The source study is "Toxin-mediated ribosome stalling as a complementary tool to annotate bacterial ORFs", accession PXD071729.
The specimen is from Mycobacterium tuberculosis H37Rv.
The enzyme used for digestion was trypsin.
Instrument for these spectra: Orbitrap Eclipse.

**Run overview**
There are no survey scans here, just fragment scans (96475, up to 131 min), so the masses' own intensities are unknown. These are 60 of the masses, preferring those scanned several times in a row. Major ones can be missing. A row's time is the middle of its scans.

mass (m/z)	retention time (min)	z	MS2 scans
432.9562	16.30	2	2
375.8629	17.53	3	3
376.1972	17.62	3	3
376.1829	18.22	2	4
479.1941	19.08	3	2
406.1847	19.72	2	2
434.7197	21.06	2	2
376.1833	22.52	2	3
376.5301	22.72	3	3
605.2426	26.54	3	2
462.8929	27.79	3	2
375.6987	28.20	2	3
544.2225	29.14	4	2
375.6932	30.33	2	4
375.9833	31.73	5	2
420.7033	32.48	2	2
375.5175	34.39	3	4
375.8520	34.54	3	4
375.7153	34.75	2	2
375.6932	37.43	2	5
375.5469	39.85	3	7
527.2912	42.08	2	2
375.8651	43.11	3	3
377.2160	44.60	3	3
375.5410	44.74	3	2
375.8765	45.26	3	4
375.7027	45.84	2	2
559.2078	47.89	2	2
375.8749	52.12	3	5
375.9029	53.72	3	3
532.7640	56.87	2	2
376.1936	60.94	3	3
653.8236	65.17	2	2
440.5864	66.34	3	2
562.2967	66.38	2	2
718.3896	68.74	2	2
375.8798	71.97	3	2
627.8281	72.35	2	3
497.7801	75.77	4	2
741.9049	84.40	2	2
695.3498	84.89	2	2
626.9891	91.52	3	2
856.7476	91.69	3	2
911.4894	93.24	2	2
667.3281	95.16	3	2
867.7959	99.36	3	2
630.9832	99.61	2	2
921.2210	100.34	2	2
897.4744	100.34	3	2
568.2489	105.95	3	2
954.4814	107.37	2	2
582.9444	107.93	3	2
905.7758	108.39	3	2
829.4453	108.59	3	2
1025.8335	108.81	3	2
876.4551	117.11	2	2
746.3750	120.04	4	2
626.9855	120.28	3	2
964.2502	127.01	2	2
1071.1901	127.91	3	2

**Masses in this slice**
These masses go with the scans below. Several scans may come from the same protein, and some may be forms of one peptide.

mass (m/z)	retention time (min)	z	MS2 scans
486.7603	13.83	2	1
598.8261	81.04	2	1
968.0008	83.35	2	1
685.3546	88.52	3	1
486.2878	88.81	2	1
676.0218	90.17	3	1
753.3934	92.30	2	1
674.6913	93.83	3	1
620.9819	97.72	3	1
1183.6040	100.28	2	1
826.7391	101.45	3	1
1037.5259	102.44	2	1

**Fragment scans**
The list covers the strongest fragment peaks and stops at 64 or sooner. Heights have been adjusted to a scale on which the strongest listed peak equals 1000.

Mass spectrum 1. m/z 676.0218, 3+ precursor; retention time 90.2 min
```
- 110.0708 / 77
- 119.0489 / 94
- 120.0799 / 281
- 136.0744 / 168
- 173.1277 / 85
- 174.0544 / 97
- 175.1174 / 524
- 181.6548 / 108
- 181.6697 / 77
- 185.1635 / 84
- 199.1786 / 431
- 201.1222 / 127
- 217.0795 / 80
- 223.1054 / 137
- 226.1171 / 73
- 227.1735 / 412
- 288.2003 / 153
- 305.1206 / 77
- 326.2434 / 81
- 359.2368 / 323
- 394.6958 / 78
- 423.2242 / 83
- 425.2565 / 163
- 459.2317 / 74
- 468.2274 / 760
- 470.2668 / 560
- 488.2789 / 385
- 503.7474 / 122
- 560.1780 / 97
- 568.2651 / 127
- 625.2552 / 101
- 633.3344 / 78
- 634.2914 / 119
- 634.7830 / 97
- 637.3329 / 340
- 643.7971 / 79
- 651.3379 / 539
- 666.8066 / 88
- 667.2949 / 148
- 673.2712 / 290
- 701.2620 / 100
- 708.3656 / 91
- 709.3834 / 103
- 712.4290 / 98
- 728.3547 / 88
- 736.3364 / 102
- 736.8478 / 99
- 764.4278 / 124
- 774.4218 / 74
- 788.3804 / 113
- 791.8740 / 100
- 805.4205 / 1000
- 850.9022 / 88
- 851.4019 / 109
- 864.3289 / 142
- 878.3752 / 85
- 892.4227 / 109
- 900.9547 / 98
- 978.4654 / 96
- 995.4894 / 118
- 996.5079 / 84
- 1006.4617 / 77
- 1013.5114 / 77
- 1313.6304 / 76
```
Assignment: ILVTQGTGFNW(kyn)PAPDHLR
Chance of being right: 90%
Alternatives: none found
From: Alanine aminotransferase (aspC, P9WQ91)
Assignments: y1 at 175.1174; y2 at 288.2003; y3 at 425.2565; y5 at 637.3329; y6 at 708.3656; y7 at 805.4205; y8 at 995.4894; y11 at 1313.6304; y13^2 at 736.3364; y15^2 at 850.9022; b2 at 227.1735; b3 at 326.2434; y7-NH3^2 at 394.6958; y8-NH3 at 978.4654; y14-NH3^2 at 791.8740; b10-H2O at 1013.5114; a2 at 199.1786; imm. H at 110.0708; imm. F at 120.0799; y15^2 13C at 851.4019

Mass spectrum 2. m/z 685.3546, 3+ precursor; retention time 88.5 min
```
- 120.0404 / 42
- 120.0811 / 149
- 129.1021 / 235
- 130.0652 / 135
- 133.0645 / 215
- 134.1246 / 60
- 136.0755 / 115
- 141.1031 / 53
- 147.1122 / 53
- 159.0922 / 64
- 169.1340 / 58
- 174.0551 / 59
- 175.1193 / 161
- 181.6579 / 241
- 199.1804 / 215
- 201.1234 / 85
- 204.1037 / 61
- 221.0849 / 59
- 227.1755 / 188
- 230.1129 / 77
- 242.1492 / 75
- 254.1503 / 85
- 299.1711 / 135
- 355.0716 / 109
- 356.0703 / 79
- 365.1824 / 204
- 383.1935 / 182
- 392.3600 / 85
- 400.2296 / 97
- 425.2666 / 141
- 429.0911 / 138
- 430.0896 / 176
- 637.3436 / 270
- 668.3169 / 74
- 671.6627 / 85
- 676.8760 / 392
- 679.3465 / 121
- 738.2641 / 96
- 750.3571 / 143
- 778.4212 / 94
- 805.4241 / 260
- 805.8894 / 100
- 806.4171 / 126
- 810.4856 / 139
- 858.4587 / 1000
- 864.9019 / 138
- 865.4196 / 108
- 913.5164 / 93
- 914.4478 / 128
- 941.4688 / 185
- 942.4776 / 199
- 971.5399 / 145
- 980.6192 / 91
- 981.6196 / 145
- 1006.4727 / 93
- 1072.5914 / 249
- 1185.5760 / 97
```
Assignment: ILVTQGTGFNW(diox)PAPDHLR
Chance of being right: 40%
Alternatives: none found
From: Alanine aminotransferase (aspC, P9WQ91), if the peptide is right
Assignments: y1 at 175.1193; y3 at 425.2666; y5 at 637.3436; y7 at 805.4241; y13^2 at 750.3571; y15^2 at 864.9019; y16^2 at 914.4478; b2 at 227.1755; y8-NH3 at 1006.4727; a2 at 199.1804; prec-H2O^3 at 679.3465; imm. F at 120.0811; imm. W at 159.0922

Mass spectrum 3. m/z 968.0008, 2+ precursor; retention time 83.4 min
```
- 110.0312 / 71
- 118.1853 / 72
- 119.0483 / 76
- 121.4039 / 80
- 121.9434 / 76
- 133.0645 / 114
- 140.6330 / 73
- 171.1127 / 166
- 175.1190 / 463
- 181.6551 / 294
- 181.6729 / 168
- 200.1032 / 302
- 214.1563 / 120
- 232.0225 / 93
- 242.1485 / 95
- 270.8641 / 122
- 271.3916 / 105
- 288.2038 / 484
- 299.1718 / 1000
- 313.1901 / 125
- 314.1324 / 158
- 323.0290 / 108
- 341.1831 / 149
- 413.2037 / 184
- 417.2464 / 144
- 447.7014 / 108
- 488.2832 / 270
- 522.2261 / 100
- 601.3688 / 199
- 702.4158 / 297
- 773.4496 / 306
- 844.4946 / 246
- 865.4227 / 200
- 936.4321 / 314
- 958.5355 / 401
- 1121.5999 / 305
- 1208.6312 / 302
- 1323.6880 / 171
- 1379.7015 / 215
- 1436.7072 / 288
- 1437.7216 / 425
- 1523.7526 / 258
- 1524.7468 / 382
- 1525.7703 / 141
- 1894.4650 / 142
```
Assignment: VAQLSGGNSYNAATLAELR
Chance of being right: 99%
Alternatives: none found
From: UPF0353 protein Rv1481 (Rv1481, P9WFJ7)
Assignments: y1 at 175.1190; y2 at 288.2038; y3 at 417.2464; y4 at 488.2832; y5 at 601.3688; y6 at 702.4158; y7 at 773.4496; y8 at 844.4946; y9 at 958.5355; y10 at 1121.5999; y11 at 1208.6312; y13 at 1379.7015; y14 at 1436.7072; y15 at 1523.7526; b2 at 171.1127; b3 at 299.1718; AQ internal at 200.1032; QL-CO internal at 214.1563; QL internal at 242.1485; AQL internal at 313.1901; y14 13C at 1437.7216; y15 13C at 1524.7468

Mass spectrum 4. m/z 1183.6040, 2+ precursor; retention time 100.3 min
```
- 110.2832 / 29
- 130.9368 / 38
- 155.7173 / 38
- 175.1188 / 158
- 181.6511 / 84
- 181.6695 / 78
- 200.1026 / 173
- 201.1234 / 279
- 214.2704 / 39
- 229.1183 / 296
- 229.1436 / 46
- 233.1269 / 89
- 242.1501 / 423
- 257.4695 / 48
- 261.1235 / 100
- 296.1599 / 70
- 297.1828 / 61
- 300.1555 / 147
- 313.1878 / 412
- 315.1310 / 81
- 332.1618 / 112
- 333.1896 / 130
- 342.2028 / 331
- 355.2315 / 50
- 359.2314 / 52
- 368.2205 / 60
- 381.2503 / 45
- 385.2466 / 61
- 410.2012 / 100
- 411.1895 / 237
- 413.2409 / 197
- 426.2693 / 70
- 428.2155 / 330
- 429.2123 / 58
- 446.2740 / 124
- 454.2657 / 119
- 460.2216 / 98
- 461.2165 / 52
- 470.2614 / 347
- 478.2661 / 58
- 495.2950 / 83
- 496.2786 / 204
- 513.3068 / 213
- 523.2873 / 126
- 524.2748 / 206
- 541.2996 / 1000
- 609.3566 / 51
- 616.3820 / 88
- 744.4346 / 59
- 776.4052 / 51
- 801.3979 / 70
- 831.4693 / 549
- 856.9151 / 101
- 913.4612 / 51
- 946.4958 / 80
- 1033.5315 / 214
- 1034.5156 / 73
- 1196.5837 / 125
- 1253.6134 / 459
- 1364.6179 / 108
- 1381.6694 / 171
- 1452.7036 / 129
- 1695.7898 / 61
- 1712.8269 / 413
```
Assignment: DIIQALPYAQGYSDSQGILSAR
Chance of being right: 99%
Alternatives: none found
From: Alanine aminotransferase (aspC, P9WQ91)
Assignments: y1 at 175.1188; y3 at 333.1896; y4 at 446.2740; y6 at 616.3820; y7 at 744.4346; y8 at 831.4693; y9 at 946.4958; y10 at 1033.5315; y11 at 1196.5837; y12 at 1253.6134; y13 at 1381.6694; y14 at 1452.7036; y16 at 1712.8269; y16^2 at 856.9151; y17^2 at 913.4612; b2 at 229.1183; b3 at 342.2028; b4 at 470.2614; b5 at 541.2996; y16-NH3 at 1695.7898; b5-H2O at 523.2873; b5-NH3 at 524.2748; a2 at 201.1234; a5 at 513.3068; QA internal at 200.1026; PY-CO internal at 233.1269; IQ internal at 242.1501; PY internal at 261.1235; IQA internal at 313.1878; PYA internal at 332.1618; IIQ internal at 355.2315; ILSA internal at 385.2466; IIQA internal at 426.2693; PYAQ internal at 460.2216

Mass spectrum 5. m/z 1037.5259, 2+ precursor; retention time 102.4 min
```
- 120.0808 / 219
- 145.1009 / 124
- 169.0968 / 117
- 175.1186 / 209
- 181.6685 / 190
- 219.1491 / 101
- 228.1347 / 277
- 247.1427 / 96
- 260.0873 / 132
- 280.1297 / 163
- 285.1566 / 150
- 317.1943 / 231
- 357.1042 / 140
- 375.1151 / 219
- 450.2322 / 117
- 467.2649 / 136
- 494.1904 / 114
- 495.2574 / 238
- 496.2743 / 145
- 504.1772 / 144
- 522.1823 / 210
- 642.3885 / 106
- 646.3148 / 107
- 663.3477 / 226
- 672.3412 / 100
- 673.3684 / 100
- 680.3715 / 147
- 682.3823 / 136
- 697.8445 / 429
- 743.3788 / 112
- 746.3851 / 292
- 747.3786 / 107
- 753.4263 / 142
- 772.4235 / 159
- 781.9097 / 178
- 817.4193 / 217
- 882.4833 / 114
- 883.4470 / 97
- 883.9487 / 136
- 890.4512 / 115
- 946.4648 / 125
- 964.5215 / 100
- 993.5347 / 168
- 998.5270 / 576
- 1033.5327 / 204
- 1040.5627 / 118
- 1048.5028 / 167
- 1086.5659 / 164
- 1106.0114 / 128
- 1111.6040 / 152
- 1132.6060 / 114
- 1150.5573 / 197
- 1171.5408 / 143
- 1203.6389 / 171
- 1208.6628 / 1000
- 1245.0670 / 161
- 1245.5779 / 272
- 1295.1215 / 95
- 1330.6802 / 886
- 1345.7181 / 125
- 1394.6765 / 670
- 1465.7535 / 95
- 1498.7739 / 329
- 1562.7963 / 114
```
Assignment: LNIGNPAPFGFEAPDVIM(ox)R
Chance of being right: 90%
Alternatives: none found
From: Alanine aminotransferase (aspC, P9WQ91)
Assignments: y1 at 175.1186; y6 at 746.3851; y7 at 817.4193; y8 at 946.4648; y10 at 1150.5573; y12 at 1394.6765; y12^2 at 697.8445; b2 at 228.1347; b7 at 680.3715; y7-CH4SO at 753.4263; y12-CH4SO at 1330.6802; y14-CH4SO at 1498.7739; b5-NH3 at 495.2574; b7-NH3 at 663.3477; NIG internal at 285.1566; imm. F at 120.0808
Another precursor seems to contribute: DGSDFVFMDSQDYEQHPLPEALVGDAAR [z=3] - b3 at 260.0873; y3 at 317.1943; b4 at 375.1151; b5 at 522.1823; y10 at 998.5270; y11 at 1111.6040; y12 at 1208.6628; y13 at 1345.7181

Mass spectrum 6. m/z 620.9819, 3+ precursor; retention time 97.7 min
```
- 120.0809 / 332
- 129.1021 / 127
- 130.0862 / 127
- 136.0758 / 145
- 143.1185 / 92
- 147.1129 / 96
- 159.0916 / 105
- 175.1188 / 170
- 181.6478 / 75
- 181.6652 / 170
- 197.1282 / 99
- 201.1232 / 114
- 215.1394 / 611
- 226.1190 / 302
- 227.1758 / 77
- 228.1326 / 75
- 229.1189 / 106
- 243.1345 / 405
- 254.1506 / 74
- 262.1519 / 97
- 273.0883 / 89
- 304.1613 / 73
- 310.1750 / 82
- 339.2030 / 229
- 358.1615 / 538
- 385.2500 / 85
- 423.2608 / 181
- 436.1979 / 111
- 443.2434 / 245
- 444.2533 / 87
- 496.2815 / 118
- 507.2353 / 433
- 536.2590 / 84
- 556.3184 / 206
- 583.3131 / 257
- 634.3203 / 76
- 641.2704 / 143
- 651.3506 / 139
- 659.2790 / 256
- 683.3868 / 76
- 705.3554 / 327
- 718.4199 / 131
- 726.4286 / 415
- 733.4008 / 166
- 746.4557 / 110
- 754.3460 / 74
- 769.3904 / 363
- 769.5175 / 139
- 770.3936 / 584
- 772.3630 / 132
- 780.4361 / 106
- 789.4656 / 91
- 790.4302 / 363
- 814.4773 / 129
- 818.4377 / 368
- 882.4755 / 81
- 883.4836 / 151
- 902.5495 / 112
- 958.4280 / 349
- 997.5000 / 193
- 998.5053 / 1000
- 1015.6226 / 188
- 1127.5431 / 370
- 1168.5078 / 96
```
Assignment: EHASSFIEGIGLLANM(ox)R
Chance of being right: 99%
Alternatives: none found
From: Alanine aminotransferase (aspC, P9WQ91)
Assignments: y1 at 175.1188; y3 at 436.1979; y4 at 507.2353; y6 at 733.4008; y7 at 790.4302; b6 at 659.2790; b7 at 772.3630; b9 at 958.4280; b10^2 at 536.2590; b15^2 at 770.3936; y5-CH4SO at 556.3184; y7-CH4SO at 726.4286; b6-H2O at 641.2704; b7-H2O at 754.3460; GIG internal at 228.1326; imm. F at 120.0809
Another precursor seems to contribute: LEDIWSTFTK [z=2] - y1 at 147.1129; b2 at 243.1345; b3 at 358.1615; y5 at 583.3131; y6 at 769.3904; y7 at 882.4755; y8 at 997.5000

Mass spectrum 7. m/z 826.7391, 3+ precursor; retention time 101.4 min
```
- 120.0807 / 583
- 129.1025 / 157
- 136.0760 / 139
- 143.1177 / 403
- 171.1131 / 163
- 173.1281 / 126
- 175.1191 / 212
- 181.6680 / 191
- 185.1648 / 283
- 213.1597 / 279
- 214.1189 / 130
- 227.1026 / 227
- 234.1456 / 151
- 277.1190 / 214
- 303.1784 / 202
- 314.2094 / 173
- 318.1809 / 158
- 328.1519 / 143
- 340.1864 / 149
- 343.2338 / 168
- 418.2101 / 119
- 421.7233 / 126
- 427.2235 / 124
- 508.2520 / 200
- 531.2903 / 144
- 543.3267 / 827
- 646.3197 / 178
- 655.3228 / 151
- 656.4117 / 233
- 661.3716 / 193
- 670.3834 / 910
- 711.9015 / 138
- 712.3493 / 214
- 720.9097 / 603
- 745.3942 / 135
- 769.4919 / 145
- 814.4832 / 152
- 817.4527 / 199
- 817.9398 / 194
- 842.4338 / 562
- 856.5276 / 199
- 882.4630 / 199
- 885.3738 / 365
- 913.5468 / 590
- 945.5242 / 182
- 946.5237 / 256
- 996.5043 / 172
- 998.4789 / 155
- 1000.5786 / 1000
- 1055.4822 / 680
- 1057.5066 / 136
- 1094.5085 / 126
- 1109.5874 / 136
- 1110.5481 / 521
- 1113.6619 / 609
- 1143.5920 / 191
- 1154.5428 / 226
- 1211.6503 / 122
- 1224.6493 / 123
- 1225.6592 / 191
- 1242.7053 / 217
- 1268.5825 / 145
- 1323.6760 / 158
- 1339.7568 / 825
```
Assignment: no reliable match
Part of the spectrum fits: LVTPELSGSLLPGITR [z=2] - y1 at 175.1191; b2 at 213.1597; b3 at 314.2094; y5 at 543.3267; y6 at 656.4117; y7 at 769.4919; y8 at 856.5276; y9 at 913.5468; y10 at 1000.5786; y11 at 1113.6619; y12 at 1242.7053; y13 at 1339.7568

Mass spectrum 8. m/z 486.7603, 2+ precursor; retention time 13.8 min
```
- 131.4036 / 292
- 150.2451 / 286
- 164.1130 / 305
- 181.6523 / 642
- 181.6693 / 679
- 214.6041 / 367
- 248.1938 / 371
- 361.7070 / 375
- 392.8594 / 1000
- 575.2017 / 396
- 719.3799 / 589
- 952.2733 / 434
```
Assignment: GPVHQHAAR
Chance of being right: 55%
Alternatives: none found
From: Alanine aminotransferase (aspC, P9WQ91), if the peptide is right
Assignments: y6 at 719.3799

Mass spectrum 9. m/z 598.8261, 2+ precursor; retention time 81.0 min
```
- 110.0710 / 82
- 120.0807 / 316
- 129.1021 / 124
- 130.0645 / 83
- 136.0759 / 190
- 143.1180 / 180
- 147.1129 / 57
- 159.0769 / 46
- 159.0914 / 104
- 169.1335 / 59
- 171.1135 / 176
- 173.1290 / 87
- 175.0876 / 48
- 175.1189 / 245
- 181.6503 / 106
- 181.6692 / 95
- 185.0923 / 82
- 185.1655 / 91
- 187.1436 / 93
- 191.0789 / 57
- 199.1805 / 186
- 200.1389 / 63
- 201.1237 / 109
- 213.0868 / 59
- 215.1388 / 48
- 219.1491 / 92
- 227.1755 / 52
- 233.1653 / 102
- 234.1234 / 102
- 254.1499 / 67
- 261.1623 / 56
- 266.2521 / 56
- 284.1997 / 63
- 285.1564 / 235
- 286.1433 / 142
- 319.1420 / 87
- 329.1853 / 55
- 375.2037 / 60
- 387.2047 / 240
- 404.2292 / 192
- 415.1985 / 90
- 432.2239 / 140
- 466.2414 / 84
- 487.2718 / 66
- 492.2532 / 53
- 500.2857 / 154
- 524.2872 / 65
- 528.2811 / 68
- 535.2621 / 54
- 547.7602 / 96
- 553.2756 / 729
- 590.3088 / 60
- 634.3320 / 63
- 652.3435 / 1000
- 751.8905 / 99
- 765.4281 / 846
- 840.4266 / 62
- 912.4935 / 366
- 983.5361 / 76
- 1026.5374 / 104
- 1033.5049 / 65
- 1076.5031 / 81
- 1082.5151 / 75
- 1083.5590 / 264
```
Assignment: LGNFLVSYRQ
Chance of being right: 99%
Alternatives: none found
From: Alanine aminotransferase (aspC, P9WQ91)
Assignments: y3 at 466.2414; y4 at 553.2756; y5 at 652.3435; y6 at 765.4281; y7 at 912.4935; y8 at 1026.5374; y9 at 1083.5590; b2 at 171.1135; b3 at 285.1564; b4 at 432.2239; y4-H2O at 535.2621; y5-H2O at 634.3320; b4-NH3 at 415.1985; b5-NH3 at 528.2811; a2 at 143.1180; a4 at 404.2292; prec-NH3^2 at 590.3088; FL-CO internal at 233.1653; FL internal at 261.1623; GNF internal at 319.1420; NFL internal at 375.2037; imm. F at 120.0807; imm. Y at 136.0759

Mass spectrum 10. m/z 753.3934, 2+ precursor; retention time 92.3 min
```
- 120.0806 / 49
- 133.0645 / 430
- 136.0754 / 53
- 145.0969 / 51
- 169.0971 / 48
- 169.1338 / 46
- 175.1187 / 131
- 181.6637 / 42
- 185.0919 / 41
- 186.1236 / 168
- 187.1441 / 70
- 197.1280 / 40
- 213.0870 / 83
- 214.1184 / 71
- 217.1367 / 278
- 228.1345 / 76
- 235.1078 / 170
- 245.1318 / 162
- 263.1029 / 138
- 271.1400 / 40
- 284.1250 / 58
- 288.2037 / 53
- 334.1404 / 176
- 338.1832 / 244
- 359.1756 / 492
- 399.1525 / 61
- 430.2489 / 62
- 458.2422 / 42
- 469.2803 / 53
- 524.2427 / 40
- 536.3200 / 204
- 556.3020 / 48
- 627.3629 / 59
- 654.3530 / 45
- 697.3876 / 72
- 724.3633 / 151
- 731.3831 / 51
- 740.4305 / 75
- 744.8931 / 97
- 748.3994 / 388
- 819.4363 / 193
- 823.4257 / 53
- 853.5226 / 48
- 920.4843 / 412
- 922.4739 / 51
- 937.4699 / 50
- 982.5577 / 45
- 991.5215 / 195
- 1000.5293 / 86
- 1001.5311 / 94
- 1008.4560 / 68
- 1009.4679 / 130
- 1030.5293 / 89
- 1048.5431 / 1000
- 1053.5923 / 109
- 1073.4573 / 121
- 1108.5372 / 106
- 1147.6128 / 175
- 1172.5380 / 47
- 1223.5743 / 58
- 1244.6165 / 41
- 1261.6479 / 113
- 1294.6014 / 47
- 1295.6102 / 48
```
Assignment: MLNVGATAPDFTLR
Chance of being right: 99%
Alternatives: none found
From: Alkyl hydroperoxide reductase E (ahpE, P9WIE3)
Assignments: y1 at 175.1187; y2 at 288.2037; y4 at 536.3200; y6 at 748.3994; y7 at 819.4363; y8 at 920.4843; y9 at 991.5215; y10 at 1048.5431; y11 at 1147.6128; y12 at 1261.6479; b2 at 245.1318; b3 at 359.1756; b4 at 458.2422; y10-H2O at 1030.5293; a2 at 217.1367; a4 at 430.2489; AP internal at 169.0971; PD-CO internal at 185.0919; NV-CO internal at 186.1236; PD internal at 213.0870; NV internal at 214.1184; LN internal at 228.1345; DF-CO internal at 235.1078; DF internal at 263.1029; NVG internal at 271.1400; APD internal at 284.1250; imm. F at 120.0806
Another precursor seems to contribute: LPGSVAEILASPAGPK [z=2] - y5 at 469.2803; y8 at 740.4305; y10 at 982.5577; y11 at 1053.5923

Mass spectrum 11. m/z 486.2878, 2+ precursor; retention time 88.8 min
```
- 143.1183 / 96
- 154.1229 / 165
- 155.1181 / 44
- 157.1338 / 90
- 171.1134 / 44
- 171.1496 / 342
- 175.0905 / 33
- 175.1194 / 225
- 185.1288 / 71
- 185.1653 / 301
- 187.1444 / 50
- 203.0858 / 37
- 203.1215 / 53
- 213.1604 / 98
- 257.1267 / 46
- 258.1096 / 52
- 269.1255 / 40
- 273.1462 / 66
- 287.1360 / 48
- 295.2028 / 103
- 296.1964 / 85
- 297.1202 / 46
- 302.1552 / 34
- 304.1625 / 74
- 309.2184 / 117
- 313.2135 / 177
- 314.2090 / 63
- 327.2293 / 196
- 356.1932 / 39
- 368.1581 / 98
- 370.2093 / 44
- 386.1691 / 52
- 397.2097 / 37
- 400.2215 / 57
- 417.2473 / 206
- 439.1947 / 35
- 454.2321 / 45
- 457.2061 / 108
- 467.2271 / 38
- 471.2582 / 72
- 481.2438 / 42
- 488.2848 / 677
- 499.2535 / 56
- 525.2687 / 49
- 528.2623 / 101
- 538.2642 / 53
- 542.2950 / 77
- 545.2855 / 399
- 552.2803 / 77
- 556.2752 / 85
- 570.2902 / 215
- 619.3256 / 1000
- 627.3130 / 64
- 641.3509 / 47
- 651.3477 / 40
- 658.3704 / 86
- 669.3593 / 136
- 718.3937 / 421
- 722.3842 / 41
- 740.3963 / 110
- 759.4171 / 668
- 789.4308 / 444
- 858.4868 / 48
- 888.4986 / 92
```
Assignment: LVTLPWSR
Chance of being right: 99%
Alternatives: none found
From: Alanine aminotransferase (aspC, P9WQ91)
Assignments: y1 at 175.1194; y4 at 545.2855; y4^2 at 273.1462; y5 at 658.3704; y6 at 759.4171; y7 at 858.4868; b2 at 213.1604; b3 at 314.2090; y4-NH3 at 528.2623; b3-H2O at 296.1964; a2 at 185.1653
Another precursor seems to contribute: IAEGAGAVAVMALER [z=3] - b2 at 185.1288; y2 at 304.1625; y3 at 417.2473; y4 at 488.2848; b6 at 499.2535; b7 at 570.2902; y5 at 619.3256; b8 at 669.3593; y6 at 718.3937; b9 at 740.3963; y7 at 789.4308; y8 at 888.4986

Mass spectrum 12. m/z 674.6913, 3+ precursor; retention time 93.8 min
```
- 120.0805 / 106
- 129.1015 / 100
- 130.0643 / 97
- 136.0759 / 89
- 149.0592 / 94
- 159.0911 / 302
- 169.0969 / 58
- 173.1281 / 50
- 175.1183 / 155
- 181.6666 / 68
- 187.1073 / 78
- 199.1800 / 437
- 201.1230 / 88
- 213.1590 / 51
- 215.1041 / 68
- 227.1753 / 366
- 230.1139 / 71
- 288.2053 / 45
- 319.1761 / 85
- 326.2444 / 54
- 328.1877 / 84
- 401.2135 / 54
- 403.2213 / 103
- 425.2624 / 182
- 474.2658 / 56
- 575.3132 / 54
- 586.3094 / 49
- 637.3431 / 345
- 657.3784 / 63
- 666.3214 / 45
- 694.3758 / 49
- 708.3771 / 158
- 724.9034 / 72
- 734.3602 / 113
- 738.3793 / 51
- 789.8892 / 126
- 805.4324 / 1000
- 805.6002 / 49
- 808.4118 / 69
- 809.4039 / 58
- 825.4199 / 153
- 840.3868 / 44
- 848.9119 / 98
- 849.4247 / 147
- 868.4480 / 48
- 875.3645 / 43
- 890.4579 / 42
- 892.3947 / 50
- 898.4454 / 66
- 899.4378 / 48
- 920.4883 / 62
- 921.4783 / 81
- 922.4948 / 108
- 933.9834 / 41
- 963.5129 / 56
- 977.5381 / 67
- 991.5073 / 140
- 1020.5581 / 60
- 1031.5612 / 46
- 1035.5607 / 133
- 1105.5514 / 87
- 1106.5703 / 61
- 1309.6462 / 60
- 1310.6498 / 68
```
Against scan 1, the neutral mass is about 3.99 Da lighter. The peaks in common include scan 1's b2, b3, y1, y2, y3, y5, y6 and y7. Shifted by that mass, divided by the ion's charge: scan 1's y8 to 991.5073, y11 to 1309.6462, y15^2 to 848.9119.
Assignment: ILVTQGTGFNWPAPDHLR
Chance of being right: 99%
Alternatives: none found
From: Alanine aminotransferase (aspC, P9WQ91)
Assignments: y1 at 175.1183; y2 at 288.2053; y3 at 425.2624; y5 at 637.3431; y5^2 at 319.1761; y6 at 708.3771; y7 at 805.4324; y7^2 at 403.2213; y8 at 991.5073; y9 at 1105.5514; y11 at 1309.6462; y13^2 at 734.3602; y15^2 at 848.9119; y16^2 at 898.4454; b2 at 227.1753; b3 at 326.2444; b10 at 1031.5612; y14-NH3^2 at 789.8892; y15-NH3^2 at 840.3868; a2 at 199.1800; PA internal at 169.0969; VT-CO internal at 173.1281; VT internal at 201.1230; LV internal at 213.1590; TQ internal at 230.1139; imm. F at 120.0805; imm. W at 159.0911; y11 13C at 1310.6498

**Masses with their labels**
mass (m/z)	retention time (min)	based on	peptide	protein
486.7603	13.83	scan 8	GPVHQHAAR (uncertain)	aspC, if the peptide is right
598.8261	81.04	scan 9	LGNFLVSYRQ	aspC
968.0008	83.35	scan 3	VAQLSGGNSYNAATLAELR	Rv1481
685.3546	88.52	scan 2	ILVTQGTGFNW(diox)PAPDHLR (only a guess)	aspC, if the peptide is right
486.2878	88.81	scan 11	LVTLPWSR	aspC
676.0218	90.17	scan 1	ILVTQGTGFNW(kyn)PAPDHLR	aspC
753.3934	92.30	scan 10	MLNVGATAPDFTLR	ahpE
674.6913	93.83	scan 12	ILVTQGTGFNWPAPDHLR	aspC
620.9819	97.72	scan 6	EHASSFIEGIGLLANM(ox)R	aspC
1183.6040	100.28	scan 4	DIIQALPYAQGYSDSQGILSAR	aspC
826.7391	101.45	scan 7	unassigned	-
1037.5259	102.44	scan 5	LNIGNPAPFGFEAPDVIM(ox)R	aspC

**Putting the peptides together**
- Scans 1, 4, 5, 6, 9, 11 and 12: 6 peptides of Alanine aminotransferase (aspC, P9WQ91). These scans cover residues 62-102, 284-300, 386-411 and 420-429 of its 429 residues. Scans 2 and 8 may belong here too.